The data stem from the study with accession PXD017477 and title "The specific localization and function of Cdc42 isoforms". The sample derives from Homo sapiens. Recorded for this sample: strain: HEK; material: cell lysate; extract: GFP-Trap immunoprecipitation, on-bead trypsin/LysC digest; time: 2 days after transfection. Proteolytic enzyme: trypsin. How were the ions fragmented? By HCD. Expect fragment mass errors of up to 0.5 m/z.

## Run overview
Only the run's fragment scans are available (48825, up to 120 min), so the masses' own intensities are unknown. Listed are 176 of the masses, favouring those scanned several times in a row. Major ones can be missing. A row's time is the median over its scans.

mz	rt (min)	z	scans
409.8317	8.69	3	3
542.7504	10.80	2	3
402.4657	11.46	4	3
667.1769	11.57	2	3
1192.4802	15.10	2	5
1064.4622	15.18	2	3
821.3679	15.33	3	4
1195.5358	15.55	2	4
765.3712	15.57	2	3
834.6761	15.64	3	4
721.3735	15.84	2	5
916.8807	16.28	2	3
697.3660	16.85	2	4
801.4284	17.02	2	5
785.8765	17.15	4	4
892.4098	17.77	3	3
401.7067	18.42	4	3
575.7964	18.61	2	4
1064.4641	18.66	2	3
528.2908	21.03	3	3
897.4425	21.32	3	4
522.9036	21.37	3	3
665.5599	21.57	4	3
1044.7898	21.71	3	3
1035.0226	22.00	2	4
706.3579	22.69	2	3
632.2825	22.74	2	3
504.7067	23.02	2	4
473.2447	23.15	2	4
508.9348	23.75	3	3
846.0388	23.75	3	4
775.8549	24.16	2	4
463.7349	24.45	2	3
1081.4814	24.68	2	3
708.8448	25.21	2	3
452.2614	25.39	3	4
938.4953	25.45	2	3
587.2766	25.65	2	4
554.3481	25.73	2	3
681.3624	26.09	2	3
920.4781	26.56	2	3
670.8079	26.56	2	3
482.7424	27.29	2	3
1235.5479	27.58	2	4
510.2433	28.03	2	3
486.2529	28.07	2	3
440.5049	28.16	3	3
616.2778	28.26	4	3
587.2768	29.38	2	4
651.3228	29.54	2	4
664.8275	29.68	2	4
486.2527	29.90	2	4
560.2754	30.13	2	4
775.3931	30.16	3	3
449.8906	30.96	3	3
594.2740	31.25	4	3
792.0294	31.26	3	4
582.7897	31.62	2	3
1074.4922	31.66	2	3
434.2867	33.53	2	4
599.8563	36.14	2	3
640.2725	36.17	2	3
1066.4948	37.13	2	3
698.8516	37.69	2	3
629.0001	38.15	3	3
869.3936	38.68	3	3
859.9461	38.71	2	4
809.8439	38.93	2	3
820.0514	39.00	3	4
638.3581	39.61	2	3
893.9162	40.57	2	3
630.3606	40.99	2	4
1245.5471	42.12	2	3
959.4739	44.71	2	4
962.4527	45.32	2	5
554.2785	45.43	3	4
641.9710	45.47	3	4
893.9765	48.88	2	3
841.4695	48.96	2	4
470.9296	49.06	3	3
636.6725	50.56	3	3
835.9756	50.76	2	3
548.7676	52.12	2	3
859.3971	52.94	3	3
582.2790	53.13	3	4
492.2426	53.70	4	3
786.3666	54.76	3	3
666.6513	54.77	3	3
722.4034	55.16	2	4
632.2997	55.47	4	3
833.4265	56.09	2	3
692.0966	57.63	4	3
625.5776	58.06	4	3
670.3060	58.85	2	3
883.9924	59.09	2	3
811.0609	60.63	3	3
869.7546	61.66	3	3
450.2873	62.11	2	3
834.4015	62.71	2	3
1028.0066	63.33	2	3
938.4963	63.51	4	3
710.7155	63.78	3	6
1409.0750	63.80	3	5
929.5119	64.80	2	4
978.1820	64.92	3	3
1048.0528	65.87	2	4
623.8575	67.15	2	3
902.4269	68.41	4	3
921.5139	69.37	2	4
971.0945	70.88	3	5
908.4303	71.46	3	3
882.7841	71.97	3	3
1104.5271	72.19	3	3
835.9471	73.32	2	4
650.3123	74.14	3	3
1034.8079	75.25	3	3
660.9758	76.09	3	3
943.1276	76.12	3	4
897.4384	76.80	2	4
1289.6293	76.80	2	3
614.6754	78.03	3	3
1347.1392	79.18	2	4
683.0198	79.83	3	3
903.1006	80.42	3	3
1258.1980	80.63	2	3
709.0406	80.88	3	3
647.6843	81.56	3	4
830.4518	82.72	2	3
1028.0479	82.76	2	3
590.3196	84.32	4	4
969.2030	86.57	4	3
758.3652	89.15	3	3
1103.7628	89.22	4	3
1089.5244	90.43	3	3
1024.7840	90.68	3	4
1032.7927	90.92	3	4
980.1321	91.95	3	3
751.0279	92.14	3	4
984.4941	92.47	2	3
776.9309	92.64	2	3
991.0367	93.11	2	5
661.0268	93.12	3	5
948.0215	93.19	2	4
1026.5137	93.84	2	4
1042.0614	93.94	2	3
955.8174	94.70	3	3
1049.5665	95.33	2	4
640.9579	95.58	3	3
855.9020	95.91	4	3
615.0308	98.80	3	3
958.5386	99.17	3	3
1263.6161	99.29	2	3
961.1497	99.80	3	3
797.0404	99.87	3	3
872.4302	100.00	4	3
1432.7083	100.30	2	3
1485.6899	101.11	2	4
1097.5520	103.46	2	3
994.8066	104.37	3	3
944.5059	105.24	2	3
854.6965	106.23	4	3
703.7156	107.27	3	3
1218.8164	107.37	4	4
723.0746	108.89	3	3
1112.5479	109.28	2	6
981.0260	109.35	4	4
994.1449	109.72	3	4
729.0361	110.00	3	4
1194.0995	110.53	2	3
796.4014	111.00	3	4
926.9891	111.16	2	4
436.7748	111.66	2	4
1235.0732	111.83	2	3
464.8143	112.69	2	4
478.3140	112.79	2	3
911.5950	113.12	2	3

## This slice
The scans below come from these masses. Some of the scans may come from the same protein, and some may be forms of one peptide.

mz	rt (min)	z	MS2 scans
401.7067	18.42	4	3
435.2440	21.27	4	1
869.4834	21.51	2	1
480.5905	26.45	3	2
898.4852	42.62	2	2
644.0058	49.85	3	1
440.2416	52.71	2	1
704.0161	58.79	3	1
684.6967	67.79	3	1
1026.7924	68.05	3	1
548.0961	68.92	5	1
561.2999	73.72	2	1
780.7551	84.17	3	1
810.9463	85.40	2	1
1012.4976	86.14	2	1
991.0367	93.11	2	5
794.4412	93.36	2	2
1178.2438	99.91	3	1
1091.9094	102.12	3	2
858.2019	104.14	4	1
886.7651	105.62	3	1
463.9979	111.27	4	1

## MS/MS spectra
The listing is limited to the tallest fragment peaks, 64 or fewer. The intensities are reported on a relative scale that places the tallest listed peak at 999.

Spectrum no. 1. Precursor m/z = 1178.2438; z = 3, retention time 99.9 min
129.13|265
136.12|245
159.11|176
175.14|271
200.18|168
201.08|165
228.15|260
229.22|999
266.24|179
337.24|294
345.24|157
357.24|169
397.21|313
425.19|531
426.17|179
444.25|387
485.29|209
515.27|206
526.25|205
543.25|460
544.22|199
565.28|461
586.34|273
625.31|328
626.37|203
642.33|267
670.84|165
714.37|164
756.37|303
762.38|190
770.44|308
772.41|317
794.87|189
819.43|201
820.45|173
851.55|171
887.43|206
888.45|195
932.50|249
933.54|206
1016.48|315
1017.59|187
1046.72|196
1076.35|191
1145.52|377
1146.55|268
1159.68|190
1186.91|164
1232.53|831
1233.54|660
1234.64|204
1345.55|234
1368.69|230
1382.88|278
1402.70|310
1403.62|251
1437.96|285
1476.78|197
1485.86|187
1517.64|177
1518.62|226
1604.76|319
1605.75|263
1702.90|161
Peak assignments: 136.12 Y immonium | 175.14 y1 | 425.19 y3 | 444.25 b4 | 515.27 a5 | 526.25 b5-NH3 | 543.25 b5 | 544.22 b5 iso1 | 625.31 y5 | 642.33 b6 | 770.44 b7 | 772.41 y6 | 794.87 b14^2+ | 851.55 b15^2+ | 887.43 y7 | 1016.48 y8 | 1017.59 y8 iso1 | 1145.52 y9 | 1146.55 y9 iso1 | 1232.53 y10 | 1233.54 y10 iso1 | 1345.55 y11 | 1368.69 b12 | 1402.70 y12 | 1403.62 y12 iso1 | 1517.64 y13 | 1604.76 y14 | 1605.75 y14 iso1
Rank 1: VTENVVQPMKELYGINLSDGLSEEDFSIYSR
ID confidence: 0.99

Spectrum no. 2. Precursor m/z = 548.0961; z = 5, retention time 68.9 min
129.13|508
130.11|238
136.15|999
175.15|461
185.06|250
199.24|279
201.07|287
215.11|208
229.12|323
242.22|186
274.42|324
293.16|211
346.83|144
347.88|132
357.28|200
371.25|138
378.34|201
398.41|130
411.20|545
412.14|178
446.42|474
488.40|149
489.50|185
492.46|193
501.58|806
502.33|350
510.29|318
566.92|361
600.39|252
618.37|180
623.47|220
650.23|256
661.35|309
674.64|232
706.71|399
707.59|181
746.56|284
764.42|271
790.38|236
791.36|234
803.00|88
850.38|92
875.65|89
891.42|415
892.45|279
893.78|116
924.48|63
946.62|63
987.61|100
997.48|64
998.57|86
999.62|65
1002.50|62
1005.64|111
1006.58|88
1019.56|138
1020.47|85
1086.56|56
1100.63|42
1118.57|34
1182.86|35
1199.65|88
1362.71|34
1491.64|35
Peak assignments: 136.15 Y immonium | 175.15 y1 | 357.28 b3 | 411.20 y3 | 412.14 y3 iso1 | 446.42 y7^2+ | 510.29 y8^2+ | 566.92 y9^2+ | 600.39 b10^2+ | 623.47 y10^2+ | 661.35 y5 | 746.56 b12^2+ | 790.38 y6 | 803.00 b13^2+ | 850.38 b14-H2O^2+ | 875.65 y14^2+ | 891.42 y7 | 892.45 y7 iso1 | 997.48 y16^2+ | 1002.50 y8-NH3 | 1019.56 y8 | 1020.47 y8 iso1 | 1086.56 b9 | 1199.65 b10 | 1362.71 b11 | 1491.64 b12
Rank 1: KEVMKQQDVIYELIQTELHHVR
ID confidence: 0.99

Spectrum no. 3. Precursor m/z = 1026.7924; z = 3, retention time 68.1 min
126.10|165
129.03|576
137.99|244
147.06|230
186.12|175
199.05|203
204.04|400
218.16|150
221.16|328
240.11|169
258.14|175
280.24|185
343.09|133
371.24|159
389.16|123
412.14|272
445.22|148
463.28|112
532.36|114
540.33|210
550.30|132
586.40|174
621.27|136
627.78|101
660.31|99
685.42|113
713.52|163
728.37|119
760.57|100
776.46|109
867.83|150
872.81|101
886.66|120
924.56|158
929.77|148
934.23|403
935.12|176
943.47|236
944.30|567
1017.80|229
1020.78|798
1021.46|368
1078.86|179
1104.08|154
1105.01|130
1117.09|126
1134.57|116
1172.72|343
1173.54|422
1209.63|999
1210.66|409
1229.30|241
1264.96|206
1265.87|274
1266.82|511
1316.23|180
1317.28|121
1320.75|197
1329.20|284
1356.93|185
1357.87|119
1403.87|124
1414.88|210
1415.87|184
Peak assignments: 129.03 y1-H2O | 147.06 y1 | 218.16 y2 | 445.22 y4-H2O | 463.28 y4 | 532.36 b4-H2O or y13-H2O^3+ | 550.30 b4 | 621.27 b5 | 627.78 y10^2+ | 685.42 y11^2+ | 886.66 y22^3+ | 1020.78 parent-H2O^3+ | 1172.72 y19^2+ | 1229.30 y20^2+ | 1264.96 y21^2+ | 1329.20 y22^2+
Rank 1: EYKEAIHDMNFSNEDMIREFDNMAK isolated at M+1
ID confidence: 0.85

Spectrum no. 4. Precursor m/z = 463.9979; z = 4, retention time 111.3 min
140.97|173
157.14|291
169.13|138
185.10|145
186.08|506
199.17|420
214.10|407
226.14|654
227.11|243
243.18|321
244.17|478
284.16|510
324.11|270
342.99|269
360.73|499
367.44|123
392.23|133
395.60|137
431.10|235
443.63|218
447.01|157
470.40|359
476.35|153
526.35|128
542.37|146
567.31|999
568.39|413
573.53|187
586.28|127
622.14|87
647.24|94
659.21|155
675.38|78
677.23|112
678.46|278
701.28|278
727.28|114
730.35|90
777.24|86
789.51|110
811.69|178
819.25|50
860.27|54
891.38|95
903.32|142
Peak assignments: 186.08 a2 | 214.10 b2 | 226.14 y2-H2O | 244.17 y2 | 284.16 y5^2+ | 470.40 y4 | 476.35 y9^2+ or b4 | 567.31 y5 | 568.39 y5 iso1 | 659.21 b6-NH3 | 789.51 b7
Rank 1: NVFDEAILAALEPPEPK
ID confidence: 0.90

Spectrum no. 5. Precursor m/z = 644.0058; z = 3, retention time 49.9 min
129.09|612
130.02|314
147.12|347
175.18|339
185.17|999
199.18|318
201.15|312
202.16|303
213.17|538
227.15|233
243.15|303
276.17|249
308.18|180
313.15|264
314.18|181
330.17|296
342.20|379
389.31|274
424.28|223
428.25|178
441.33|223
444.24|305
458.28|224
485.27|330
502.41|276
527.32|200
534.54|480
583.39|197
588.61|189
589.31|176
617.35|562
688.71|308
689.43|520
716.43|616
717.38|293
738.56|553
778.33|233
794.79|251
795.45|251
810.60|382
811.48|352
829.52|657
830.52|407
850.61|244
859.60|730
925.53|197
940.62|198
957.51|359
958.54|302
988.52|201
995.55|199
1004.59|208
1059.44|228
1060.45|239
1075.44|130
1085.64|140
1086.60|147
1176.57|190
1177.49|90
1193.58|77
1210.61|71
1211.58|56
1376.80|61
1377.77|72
Peak assignments: 175.18 y1 | 185.17 a2 | 213.17 b2 | 330.17 y3-NH3 | 342.20 b3 | 444.24 y4 | 588.61 y11^2+ | 688.71 y13^2+ | 738.56 y14^2+ | 794.79 y15^2+ | 850.61 y16-H2O^2+ | 859.60 y16^2+ | 1004.59 y9 | 1075.44 y10 | 1176.57 y11 | 1177.49 y11 iso1 | 1376.80 y13
Rank 1: VLELVSITANKNTCPGDR
ID confidence: 0.90

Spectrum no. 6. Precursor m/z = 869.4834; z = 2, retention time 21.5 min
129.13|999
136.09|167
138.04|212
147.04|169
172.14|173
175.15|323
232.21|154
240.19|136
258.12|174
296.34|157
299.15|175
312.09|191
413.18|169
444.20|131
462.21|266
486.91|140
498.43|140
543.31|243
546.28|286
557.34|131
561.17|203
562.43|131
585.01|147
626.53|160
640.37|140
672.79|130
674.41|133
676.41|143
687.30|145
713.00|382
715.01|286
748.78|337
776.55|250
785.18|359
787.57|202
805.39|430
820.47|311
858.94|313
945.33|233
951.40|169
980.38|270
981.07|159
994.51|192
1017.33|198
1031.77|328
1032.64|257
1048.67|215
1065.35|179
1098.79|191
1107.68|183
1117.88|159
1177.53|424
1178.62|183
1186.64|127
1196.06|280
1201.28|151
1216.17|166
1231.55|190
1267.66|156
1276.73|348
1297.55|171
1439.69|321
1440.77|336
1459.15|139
Peak assignments: 129.13 y1-H2O | 136.09 Y immonium | 147.04 y1 | 299.15 b3 | 444.20 b4-H2O | 462.21 b4 | 543.31 b5-H2O | 561.17 b5 | 674.41 y6 | 787.57 y7 | 945.33 y9 | 951.40 b9 | 1048.67 y10 | 1177.53 y11 | 1178.62 y11 iso1 | 1276.73 y12 | 1439.69 y13 | 1440.77 y13 iso1
Rank 1: AVKYVECSALTQKGLK
ID confidence: 0.90

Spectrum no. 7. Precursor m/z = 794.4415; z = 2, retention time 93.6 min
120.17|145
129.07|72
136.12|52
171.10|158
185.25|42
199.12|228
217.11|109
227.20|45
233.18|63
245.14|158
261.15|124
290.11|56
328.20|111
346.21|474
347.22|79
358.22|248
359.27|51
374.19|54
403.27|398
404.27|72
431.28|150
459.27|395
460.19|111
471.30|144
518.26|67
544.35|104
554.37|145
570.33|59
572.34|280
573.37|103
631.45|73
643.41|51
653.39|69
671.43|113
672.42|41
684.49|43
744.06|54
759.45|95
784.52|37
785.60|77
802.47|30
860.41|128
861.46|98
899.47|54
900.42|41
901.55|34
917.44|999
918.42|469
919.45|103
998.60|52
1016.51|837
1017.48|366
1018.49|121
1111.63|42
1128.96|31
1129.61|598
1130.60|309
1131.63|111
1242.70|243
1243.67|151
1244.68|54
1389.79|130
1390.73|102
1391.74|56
Peak assignments: 120.17 F immonium | 171.10 a2 | 199.12 b2 | 290.11 y2 | 328.20 b3-H2O | 346.21 b3 | 403.27 y3 | 404.27 y3 iso1 | 431.28 a4 | 459.27 b4 | 460.19 b4 iso1 | 518.26 y4 | 544.35 a5 | 554.37 b5-H2O | 572.34 b5 | 573.37 b5 iso1 | 631.45 y5 | 643.41 a6 | 653.39 b6-H2O | 671.43 b6 | 672.42 b6 iso1 | 744.06 y13^2+ | 759.45 y6 | 785.60 parent-H2O^2+ | 860.41 y7 | 899.47 y8-H2O | 917.44 y8 | 918.42 y8 iso1 | 998.60 y9-H2O | 1016.51 y9 | 1017.48 y9 iso1 | 1111.63 y10-H2O | 1129.61 y10 | 1130.60 y10 iso1 | 1242.70 y11 | 1243.67 y11 iso1 | 1389.79 y12 | 1390.73 y12 iso1
Rank 1: TPFLLVGTQIDLRD
ID confidence: 0.99

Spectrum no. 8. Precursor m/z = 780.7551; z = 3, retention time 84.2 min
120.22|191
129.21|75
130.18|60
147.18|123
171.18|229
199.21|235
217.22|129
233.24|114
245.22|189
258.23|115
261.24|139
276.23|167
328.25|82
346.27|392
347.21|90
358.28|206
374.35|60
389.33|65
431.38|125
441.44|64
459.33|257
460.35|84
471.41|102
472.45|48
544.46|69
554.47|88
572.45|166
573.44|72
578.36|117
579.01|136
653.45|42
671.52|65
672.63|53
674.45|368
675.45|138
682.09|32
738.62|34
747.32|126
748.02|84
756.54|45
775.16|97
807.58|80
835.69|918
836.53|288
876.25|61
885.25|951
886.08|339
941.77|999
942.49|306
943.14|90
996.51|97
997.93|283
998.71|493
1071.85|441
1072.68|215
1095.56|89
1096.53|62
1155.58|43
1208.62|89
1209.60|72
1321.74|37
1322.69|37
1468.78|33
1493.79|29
Peak assignments: no ion series assigned
Rank 1: no peptide assigned

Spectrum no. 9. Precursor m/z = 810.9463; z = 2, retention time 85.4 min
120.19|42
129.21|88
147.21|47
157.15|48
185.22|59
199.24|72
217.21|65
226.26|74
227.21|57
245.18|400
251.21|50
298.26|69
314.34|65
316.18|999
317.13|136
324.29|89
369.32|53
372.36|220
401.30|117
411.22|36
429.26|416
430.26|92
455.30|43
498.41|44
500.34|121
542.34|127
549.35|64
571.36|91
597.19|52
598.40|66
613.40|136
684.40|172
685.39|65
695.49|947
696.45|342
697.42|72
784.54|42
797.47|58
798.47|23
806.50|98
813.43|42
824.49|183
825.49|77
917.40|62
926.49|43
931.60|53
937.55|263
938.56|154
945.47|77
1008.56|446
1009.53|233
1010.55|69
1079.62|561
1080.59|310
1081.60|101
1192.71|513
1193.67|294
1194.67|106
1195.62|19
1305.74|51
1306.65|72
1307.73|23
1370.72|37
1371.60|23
Peak assignments: 129.21 y1-H2O | 147.21 y1 | 217.21 a2 | 245.18 b2 | 298.26 b3-H2O | 316.18 b3 | 372.36 y3 | 401.30 a4 | 411.22 b4-H2O | 429.26 b4 | 430.26 b4 iso1 | 542.34 b5 | 598.40 y5 | 613.40 b6 | 684.40 b7 | 685.39 b7 iso1 | 695.49 y6 | 696.45 y6 iso1 | 797.47 b8 | 798.47 b8 iso1 | 806.50 y7-H2O | 824.49 y7 | 825.49 y7 iso1 | 926.49 b9 | 937.55 y8 | 938.56 y8 iso1 | 1008.56 y9 | 1009.53 y9 iso1 | 1079.62 y10 | 1080.59 y10 iso1 | 1192.71 y11 | 1193.67 y11 iso1 | 1305.74 y12
Rank 1: DEAILAALEPPEPKK
ID confidence: 0.99

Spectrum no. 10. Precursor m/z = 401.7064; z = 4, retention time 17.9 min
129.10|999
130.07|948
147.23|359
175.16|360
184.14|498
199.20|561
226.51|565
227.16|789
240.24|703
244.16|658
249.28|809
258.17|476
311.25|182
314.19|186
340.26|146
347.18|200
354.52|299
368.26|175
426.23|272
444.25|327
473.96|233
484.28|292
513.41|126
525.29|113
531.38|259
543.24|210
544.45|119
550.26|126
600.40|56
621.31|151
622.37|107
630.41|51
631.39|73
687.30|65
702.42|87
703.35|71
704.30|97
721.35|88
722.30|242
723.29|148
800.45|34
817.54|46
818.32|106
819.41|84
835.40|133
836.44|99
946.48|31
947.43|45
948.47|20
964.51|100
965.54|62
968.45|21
Peak assignments: 129.10 y1-H2O | 147.23 y1 | 227.16 y2-NH3 | 240.24 b2-H2O | 244.16 y2 | 258.17 b2 | 311.25 y5^2+ | 347.18 y3 | 354.52 y9^3+ | 426.23 b3-H2O | 444.25 b3 | 473.96 y8-H2O^2+ | 484.28 y4 | 525.29 b4-H2O | 531.38 y9^2+ | 543.24 b4 | 621.31 y5 | 704.30 y6-H2O | 722.30 y6 | 723.29 y6 iso1 | 835.40 y7 | 946.48 y8-H2O | 947.43 y8-NH3 | 948.47 y8-NH3 iso1 | 964.51 y8
Rank 1: EKWVPEITHHCPK
ID confidence: 0.90

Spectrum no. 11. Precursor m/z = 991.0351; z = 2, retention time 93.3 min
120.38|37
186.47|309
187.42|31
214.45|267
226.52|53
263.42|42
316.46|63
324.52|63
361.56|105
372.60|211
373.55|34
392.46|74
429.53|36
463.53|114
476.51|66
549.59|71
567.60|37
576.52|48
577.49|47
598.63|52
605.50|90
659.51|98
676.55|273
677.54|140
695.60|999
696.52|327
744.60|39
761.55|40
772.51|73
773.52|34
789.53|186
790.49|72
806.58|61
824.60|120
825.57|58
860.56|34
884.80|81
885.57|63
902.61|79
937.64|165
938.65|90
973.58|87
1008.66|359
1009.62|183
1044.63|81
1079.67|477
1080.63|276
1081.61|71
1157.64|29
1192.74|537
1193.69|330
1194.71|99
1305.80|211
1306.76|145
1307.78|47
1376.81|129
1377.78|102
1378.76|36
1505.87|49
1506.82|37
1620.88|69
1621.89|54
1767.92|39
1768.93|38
Against scan 4, the neutral mass is about 128.09 Da heavier. Shared peaks include scan 4's b2 and b7. Moved by the same mass: that scan's y2 to 372.60 (y3 here), y4 to 598.63 (y5 here), y5 to 695.60 (y6 here).
Peak assignments: 120.38 F immonium | 186.47 a2 | 214.45 b2 | 361.56 b3 | 372.60 y3 | 373.55 y3 iso1 | 476.51 b4 | 598.63 y5 | 605.50 b5 | 659.51 b6-NH3 | 676.55 b6 | 677.54 b6 iso1 | 695.60 y6 | 696.52 y6 iso1 | 744.60 y14-H2O^2+ | 761.55 a7 | 772.51 b7-NH3 | 773.52 b7-NH3 iso1 | 789.53 b7 | 790.49 b7 iso1 | 806.58 y7-H2O | 824.60 y7 | 825.57 y7 iso1 | 884.80 y16^2+ | 902.61 b8 | 937.64 y8 | 938.65 y8 iso1 | 973.58 b9 | 1008.66 y9 | 1009.62 y9 iso1 | 1044.63 b10 | 1079.67 y10 | 1080.63 y10 iso1 | 1157.64 b11 | 1192.74 y11 | 1193.69 y11 iso1 | 1305.80 y12 | 1306.76 y12 iso1 | 1376.81 y13 | 1377.78 y13 iso1 | 1505.87 y14 | 1506.82 y14 iso1 | 1620.88 y15 | 1621.89 y15 iso1 | 1767.92 y16 | 1768.93 y16 iso1
Rank 1: NVFDEAILAALEPPEPKK
ID confidence: 0.99

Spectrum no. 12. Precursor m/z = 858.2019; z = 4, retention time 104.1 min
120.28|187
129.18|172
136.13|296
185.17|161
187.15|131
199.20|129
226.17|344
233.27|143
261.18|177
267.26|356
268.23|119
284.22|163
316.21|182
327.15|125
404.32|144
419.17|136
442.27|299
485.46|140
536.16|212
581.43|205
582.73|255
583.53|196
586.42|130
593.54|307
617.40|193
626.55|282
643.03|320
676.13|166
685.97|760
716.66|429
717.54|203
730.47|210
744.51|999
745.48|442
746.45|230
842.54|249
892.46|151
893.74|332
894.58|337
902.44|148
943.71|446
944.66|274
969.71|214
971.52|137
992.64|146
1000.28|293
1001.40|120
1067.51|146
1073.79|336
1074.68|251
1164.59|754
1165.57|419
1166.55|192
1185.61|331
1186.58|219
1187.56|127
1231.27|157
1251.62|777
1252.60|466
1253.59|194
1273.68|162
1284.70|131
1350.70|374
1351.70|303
Peak assignments: 129.18 y1-H2O | 136.13 Y immonium | 284.22 b2 | 404.32 y3 | 485.46 b8^2+ | 581.43 b5 | 593.54 b10^2+ | 617.40 y5 | 626.55 y11^2+ | 643.03 b11^2+ | 676.13 y12^2+ | 744.51 b6 | 745.48 b6 iso1 | 746.45 y6 | 842.54 y15^2+ | 893.74 y16^2+ | 943.71 y17^2+ | 1000.28 y18^2+ | 1067.51 y9 | 1073.79 y19^2+ | 1164.59 y10 | 1165.57 y10 iso1 | 1185.61 b10 | 1186.58 b10 iso1 | 1231.27 y22^2+ | 1251.62 y11 | 1252.60 y11 iso1 | 1284.70 b11 | 1350.70 y12 | 1351.70 y12 iso1
Rank 1: LR[+14.0157]PLSYPQTDVFLVCFSVVSPSSFENVKEK
ID confidence: 0.40

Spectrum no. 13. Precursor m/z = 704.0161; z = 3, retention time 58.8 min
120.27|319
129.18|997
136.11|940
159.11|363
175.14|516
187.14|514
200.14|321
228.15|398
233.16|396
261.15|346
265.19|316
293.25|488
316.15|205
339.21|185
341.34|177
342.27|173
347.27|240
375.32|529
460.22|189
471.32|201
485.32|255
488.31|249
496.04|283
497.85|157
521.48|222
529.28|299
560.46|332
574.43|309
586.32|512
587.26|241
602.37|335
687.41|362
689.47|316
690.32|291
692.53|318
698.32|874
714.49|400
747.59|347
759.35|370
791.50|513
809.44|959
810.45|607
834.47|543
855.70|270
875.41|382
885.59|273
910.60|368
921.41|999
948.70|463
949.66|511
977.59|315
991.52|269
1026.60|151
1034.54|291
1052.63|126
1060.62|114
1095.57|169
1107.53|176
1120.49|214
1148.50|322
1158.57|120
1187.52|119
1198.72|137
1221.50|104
Peak assignments: 120.27 F immonium | 159.11 W immonium | 175.14 y1 | 265.19 b4^2+ | 496.04 y8^2+ or b8^2+ | 529.28 b4 | 560.46 y9^2+ | 698.32 parent-H2O^3+ | 791.50 y13^2+ | 855.70 y14^2+ | 991.52 b8 | 1120.49 b9 | 1221.50 b10
Rank 1: GRWESFVEETLTETNRR
ID confidence: 0.99

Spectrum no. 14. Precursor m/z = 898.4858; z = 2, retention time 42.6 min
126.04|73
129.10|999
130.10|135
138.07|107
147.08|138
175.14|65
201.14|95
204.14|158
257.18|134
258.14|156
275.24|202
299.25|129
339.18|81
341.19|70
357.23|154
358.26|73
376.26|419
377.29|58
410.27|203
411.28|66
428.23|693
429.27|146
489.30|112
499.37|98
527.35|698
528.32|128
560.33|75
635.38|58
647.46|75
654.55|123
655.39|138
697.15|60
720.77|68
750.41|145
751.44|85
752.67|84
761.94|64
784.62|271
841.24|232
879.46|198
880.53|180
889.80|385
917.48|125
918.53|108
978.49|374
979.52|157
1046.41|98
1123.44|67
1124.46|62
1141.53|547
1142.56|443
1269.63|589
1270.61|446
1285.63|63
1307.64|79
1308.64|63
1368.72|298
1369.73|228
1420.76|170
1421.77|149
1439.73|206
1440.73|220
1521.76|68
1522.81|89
Peak assignments: 129.10 y1-H2O | 147.08 y1 | 201.14 a2 | 257.18 y2-H2O | 258.14 y2-NH3 | 275.24 y2 | 339.18 b3-H2O | 357.23 b3 | 376.26 y3 | 377.29 y3 iso1 | 410.27 b4-H2O | 428.23 b4 | 429.27 b4 iso1 | 489.30 y4 | 499.37 a5 | 527.35 b5 | 528.32 b5 iso1 | 560.33 y5 | 635.38 y11^2+ | 647.46 y6 | 654.55 b12^2+ | 655.39 b6 | 750.41 y7 | 751.44 y7 iso1 | 784.62 y14^2+ | 841.24 y15^2+ | 879.46 y8 | 889.80 parent-H2O^2+ | 917.48 b8 | 978.49 y9 | 979.52 y9 iso1 | 1123.44 y10-H2O | 1141.53 y10 | 1142.56 y10 iso1 | 1269.63 y11 | 1270.61 y11 iso1 | 1307.64 b12 | 1308.64 b12 iso1 | 1368.72 y12 | 1369.73 y12 iso1 | 1420.76 b13 | 1439.73 y13 | 1440.73 y13 iso1 | 1521.76 b14
Rank 1: DLKAVKYVECSALTQK
ID confidence: 0.90

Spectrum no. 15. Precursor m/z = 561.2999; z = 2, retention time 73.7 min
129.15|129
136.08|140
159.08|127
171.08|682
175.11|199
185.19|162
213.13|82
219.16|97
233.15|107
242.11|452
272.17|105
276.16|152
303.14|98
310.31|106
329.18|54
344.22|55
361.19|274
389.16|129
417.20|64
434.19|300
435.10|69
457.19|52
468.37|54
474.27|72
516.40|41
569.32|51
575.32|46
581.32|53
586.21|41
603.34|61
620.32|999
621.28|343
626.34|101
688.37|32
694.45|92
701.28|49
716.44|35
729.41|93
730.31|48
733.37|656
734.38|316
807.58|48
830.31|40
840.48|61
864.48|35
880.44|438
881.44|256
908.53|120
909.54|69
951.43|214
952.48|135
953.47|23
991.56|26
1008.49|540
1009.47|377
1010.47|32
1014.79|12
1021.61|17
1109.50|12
Peak assignments: 159.08 W immonium | 171.08 b2 | 175.11 y1 | 242.11 b3 | 303.14 y2 | 361.19 a4 | 389.16 b4 | 417.20 y3-NH3 | 434.19 y3 | 435.10 y3 iso1 | 474.27 a5 | 603.34 y4-NH3 | 620.32 y4 | 621.28 y4 iso1 | 688.37 b6 | 716.44 y5-NH3 | 733.37 y5 | 734.38 y5 iso1 | 880.44 y6 | 881.44 y6 iso1 | 951.43 y7 | 952.48 y7 iso1 | 991.56 y8-NH3 | 1008.49 y8 | 1009.47 y8 iso1
Rank 1: LGAFLWMQR
ID confidence: 0.99

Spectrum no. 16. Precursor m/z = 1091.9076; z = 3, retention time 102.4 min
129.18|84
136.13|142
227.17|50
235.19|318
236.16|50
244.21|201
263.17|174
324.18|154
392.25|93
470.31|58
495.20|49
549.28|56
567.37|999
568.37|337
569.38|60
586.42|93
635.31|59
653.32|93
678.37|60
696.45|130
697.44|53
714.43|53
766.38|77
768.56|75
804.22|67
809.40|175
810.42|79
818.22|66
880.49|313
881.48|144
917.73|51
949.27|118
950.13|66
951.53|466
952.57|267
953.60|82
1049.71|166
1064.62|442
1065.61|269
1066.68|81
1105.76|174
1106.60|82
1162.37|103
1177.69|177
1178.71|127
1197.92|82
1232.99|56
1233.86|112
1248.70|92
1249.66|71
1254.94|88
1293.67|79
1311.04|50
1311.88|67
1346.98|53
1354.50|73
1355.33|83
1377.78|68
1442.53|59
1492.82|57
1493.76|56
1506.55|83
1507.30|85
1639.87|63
Relative to scan 4, this peptide measures about 1420.74 Da heavier. The peaks in common include that scan's y2, y4 and y5.
Peak assignments: 129.18 y1-H2O | 136.13 Y immonium | 227.17 y2-NH3 | 235.19 a2 | 244.21 y2 | 263.17 b2 | 392.25 b3 | 470.31 y4 | 495.20 b4 | 549.28 y5-H2O | 567.37 y5 | 568.37 y5 iso1 | 635.31 b6-H2O | 653.32 b6 | 678.37 y6-H2O | 696.45 y6 | 697.44 y6 iso1 | 766.38 b7 | 768.56 b14^2+ | 809.40 y7 | 810.42 y7 iso1 | 818.22 b15^2+ | 880.49 y8 | 881.48 y8 iso1 | 949.27 b17^2+ | 951.53 y9 | 952.57 y9 iso1 | 1064.62 y10 | 1065.61 y10 iso1 | 1105.76 b20^2+ | 1162.37 b21^2+ | 1177.69 y11 | 1178.71 y11 iso1 | 1197.92 b22^2+ | 1248.70 y12 | 1249.66 y12 iso1 | 1254.94 y23^2+ | 1293.67 b12 | 1346.98 y25^2+ | 1354.50 b25^2+ | 1377.78 y13 | 1492.82 y14 | 1493.76 y14 iso1 | 1506.55 y28^2+ | 1639.87 y15
Rank 1: YVECSALTQKGLKNVFDEAILAALEPPEPK
ID confidence: 0.90

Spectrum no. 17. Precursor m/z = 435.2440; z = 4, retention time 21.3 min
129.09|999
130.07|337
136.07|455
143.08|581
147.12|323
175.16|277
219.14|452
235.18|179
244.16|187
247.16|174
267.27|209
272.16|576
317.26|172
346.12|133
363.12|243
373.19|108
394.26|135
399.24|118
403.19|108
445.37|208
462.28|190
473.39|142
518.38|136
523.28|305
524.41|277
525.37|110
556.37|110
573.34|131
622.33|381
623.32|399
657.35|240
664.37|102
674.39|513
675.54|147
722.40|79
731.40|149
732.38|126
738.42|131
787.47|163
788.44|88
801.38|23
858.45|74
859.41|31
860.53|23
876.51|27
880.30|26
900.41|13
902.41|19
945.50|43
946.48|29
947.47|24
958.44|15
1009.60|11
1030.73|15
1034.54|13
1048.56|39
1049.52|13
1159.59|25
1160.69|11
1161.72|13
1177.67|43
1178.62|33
The same neutral mass as scan 6, at another charge and at about the same time. Recurring here: that scan's b4, y1, y6, y7, y9, y10 and y11.
Peak assignments: 129.09 y1-H2O | 136.07 Y immonium | 143.08 a2 | 147.12 y1 | 317.26 y3 | 394.26 y7^2+ | 445.37 y4 | 462.28 b4 | 473.39 y9^2+ | 523.28 y14^3+ | 556.37 y5-NH3 or y15^3+ | 573.34 y5 | 657.35 y6-NH3 | 674.39 y6 | 675.54 y6 iso1 | 787.47 y7 | 788.44 y7 iso1 | 858.45 y8 | 859.41 y8 iso1 | 880.30 b8 | 945.50 y9 | 946.48 y9 iso1 | 1048.56 y10 | 1049.52 y10 iso1 | 1159.59 y11-H2O | 1160.69 y11-H2O iso1 | 1177.67 y11 | 1178.62 y11 iso1
Rank 1: AVKYVECSALTQKGLK
ID confidence: 0.90

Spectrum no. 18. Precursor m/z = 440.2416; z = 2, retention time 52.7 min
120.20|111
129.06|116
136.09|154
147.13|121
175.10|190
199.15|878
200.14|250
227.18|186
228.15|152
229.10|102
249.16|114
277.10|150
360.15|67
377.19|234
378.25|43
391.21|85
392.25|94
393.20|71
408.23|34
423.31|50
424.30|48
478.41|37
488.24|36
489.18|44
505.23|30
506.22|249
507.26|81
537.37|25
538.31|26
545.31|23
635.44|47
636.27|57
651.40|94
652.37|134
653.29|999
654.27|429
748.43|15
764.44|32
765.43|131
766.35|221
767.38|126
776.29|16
Peak assignments: 120.20 F immonium | 175.10 y1 | 199.15 a2 | 227.18 b2 | 360.15 y3-NH3 | 377.19 y3 | 378.25 y3 iso1 | 488.24 y4-H2O | 489.18 y4-NH3 | 506.22 y4 | 507.26 y4 iso1 | 636.27 y5-NH3 | 653.29 y5 | 654.27 y5 iso1 | 748.43 y6-H2O | 766.35 y6 | 767.38 y6 iso1
Rank 1: LLFEMAR
ID confidence: 0.90

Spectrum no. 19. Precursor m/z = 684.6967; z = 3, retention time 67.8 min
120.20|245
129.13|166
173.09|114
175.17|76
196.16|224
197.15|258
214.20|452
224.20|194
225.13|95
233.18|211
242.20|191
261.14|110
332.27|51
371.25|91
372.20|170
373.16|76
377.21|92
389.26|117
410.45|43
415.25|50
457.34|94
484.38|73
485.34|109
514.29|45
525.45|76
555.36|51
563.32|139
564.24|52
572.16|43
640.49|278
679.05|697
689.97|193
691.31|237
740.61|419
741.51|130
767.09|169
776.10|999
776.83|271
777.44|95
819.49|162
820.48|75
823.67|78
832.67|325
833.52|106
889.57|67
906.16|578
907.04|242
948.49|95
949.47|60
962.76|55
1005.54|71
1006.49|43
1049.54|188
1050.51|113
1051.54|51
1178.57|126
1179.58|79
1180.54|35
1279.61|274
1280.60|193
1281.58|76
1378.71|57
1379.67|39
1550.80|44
Peak assignments: 120.20 F immonium | 175.17 y1 | 214.20 a2 | 224.20 b2-H2O | 242.20 b2 | 371.25 b3-H2O | 372.20 b3-NH3 | 377.21 y3 | 389.26 b3 | 410.45 y6^2+ | 484.38 b4-H2O | 485.34 b4-NH3 | 525.45 y8^2+ | 563.32 y4 | 564.24 y4 iso1 | 640.49 y10^2+ | 679.05 parent-H2O^3+ | 689.97 y11^2+ | 691.31 y5 | 740.61 y12^2+ | 767.09 y13-H2O^2+ | 776.10 y13^2+ | 819.49 y6 | 820.48 y6 iso1 | 823.67 y14-H2O^2+ | 832.67 y14^2+ | 906.16 y15^2+ | 948.49 y7 | 949.47 y7 iso1 | 962.76 y16^2+ | 1049.54 y8 | 1050.51 y8 iso1 | 1178.57 y9 | 1179.58 y9 iso1 | 1279.61 y10 | 1280.60 y10 iso1 | 1378.71 y11 | 1379.67 y11 iso1 | 1550.80 y13
Rank 1: QLFIATVTETEKQWTTR
ID confidence: 0.99

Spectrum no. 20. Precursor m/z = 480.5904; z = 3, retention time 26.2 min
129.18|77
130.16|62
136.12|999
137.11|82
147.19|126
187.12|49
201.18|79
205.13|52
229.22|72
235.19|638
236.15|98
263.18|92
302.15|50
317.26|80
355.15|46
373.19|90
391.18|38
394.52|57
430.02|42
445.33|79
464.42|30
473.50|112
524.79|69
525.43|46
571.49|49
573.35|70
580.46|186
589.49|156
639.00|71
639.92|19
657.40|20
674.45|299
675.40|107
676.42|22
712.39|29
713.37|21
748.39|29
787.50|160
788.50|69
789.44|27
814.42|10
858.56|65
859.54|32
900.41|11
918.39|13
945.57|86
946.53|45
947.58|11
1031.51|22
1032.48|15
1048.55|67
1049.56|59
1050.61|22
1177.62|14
Compared with scan 17, the neutral mass is about 298.20 Da lighter. Recurring here: that scan's y6, y7, y7^2+, y8, y9, y9^2+, y10 and y11.
Peak assignments: 129.18 y1-H2O | 136.12 Y immonium | 147.19 y1 | 235.19 a2 | 263.18 b2 | 317.26 y3 | 394.52 y7^2+ | 430.02 y8^2+ | 445.33 y4 | 464.42 y9-H2O^2+ | 473.50 y9^2+ | 524.79 y10^2+ | 573.35 y5 | 580.46 y11-H2O^2+ | 589.49 y11^2+ | 674.45 y6 | 675.40 y6 iso1 | 748.39 b7-H2O | 787.50 y7 | 788.50 y7 iso1 | 858.56 y8 | 859.54 y8 iso1 | 945.57 y9 | 946.53 y9 iso1 | 1048.55 y10 | 1177.62 y11
Rank 1: YVECSALTQKGLK
ID confidence: 0.90

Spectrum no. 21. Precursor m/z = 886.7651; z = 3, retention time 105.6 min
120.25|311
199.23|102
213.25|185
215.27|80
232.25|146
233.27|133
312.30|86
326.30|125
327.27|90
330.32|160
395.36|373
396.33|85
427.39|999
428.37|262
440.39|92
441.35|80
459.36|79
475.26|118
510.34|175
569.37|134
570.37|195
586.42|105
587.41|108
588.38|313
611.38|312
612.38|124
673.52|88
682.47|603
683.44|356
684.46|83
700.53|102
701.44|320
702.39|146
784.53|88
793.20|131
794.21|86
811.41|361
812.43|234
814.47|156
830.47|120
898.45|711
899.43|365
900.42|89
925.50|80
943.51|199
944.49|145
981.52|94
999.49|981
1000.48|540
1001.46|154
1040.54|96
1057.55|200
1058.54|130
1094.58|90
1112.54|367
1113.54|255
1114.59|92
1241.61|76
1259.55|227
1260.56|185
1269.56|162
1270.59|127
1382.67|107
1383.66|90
Peak assignments: no ion series assigned
Rank 1: no confident match

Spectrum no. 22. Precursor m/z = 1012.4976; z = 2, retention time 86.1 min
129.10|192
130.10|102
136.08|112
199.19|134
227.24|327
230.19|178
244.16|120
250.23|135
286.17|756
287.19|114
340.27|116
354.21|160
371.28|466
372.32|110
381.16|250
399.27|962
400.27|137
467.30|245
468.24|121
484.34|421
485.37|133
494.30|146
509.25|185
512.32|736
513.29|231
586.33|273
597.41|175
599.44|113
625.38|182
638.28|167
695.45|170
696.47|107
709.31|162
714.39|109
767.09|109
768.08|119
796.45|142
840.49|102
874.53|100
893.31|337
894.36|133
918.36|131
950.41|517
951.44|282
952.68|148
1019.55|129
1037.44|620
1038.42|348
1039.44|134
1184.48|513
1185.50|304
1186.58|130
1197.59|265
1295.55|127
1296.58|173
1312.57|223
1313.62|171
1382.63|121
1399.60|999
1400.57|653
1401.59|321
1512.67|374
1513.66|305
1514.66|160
Peak assignments: 129.10 y1-H2O | 250.23 y2 | 286.17 b3 | 381.16 y3 | 399.27 b4 | 400.27 b4 iso1 | 484.34 a5 | 494.30 b5-H2O | 509.25 y4 | 512.32 b5 | 513.29 b5 iso1 | 597.41 a6 | 625.38 b6 | 638.28 y5 | 709.31 y6 | 796.45 y7 | 840.49 b8 | 893.31 y8 | 894.36 y8 iso1 | 950.41 y9 | 951.44 y9 iso1 | 1037.44 y10 | 1038.42 y10 iso1 | 1184.48 y11 | 1185.50 y11 iso1 | 1295.55 y12-NH3 | 1312.57 y12 | 1313.62 y12 iso1 | 1382.63 y13-NH3 | 1399.60 y13 | 1400.57 y13 iso1 | 1512.67 y14 | 1513.66 y14 iso1
Rank 1: LGDLLISQFSGPSAEQMCK
ID confidence: 0.90

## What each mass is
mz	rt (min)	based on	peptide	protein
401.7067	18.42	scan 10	EKWVPEITHHCPK	CDC42
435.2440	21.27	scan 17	AVKYVECSALTQKGLK	CDC42
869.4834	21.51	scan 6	AVKYVECSALTQKGLK	CDC42
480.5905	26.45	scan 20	YVECSALTQKGLK	CDC42 (or a close relative)
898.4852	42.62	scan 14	DLKAVKYVECSALTQK	CDC42
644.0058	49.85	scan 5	VLELVSITANKNTCPGDR	SHMT2
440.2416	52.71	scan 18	LLFEMAR	-
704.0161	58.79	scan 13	GRWESFVEETLTETNRR	PPP6R2
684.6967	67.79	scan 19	QLFIATVTETEKQWTTR	ZNG1A
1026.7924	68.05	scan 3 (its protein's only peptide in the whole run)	EYKEAIHDMNFSNEDMIREFDNMAK isolated at M+1	TCEAL4 (rests on one peptide)
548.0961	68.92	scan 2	KEVMKQQDVIYELIQTELHHVR	ARHGEF2
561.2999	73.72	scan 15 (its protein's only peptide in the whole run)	LGAFLWMQR	TCEAL4 (or a close relative) (rests on one peptide)
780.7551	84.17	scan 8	unassigned	-
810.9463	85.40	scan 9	DEAILAALEPPEPKK	CDC42
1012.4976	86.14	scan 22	LGDLLISQFSGPSAEQMCK	ARHGEF2
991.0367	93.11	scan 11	NVFDEAILAALEPPEPKK	CDC42
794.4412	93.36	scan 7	TPFLLVGTQIDLRD	CDC42
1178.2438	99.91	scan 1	VTENVVQPMKELYGINLSDGLSEEDFSIYSR	FIG4
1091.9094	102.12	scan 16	YVECSALTQKGLKNVFDEAILAALEPPEPK	CDC42
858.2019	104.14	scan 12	LR[+14.0157]PLSYPQTDVFLVCFSVVSPSSFENVKEK (only a guess)	CDC42, if the peptide is right
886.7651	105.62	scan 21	unassigned	-
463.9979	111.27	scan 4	NVFDEAILAALEPPEPK	CDC42

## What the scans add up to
- Scans 2 and 22: 2 peptides of Rho guanine nucleotide exchange factor 2 (ARHGEF2, Q92974). These scans cover residues 231-252 and 318-336 of its 986 residues.
- Scans 3 and 15: 2 peptides of Transcription elongation factor A protein-like 4 (TCEAL4, Q96EI5). These scans cover residues 140-164 and 176-184 of its 215 residues. 1 of the peptides could also come from a close relative.
- Scans 4, 6, 7, 9, 10, 11, 14, 16, 17 and 20: 9 peptides of Cell division control protein 42 homolog (CDC42, P60953). These scans cover residues 95-121 and 148-184 of its 191 residues. 1 of the peptides could also come from a close relative. Scan 12 may belong here too.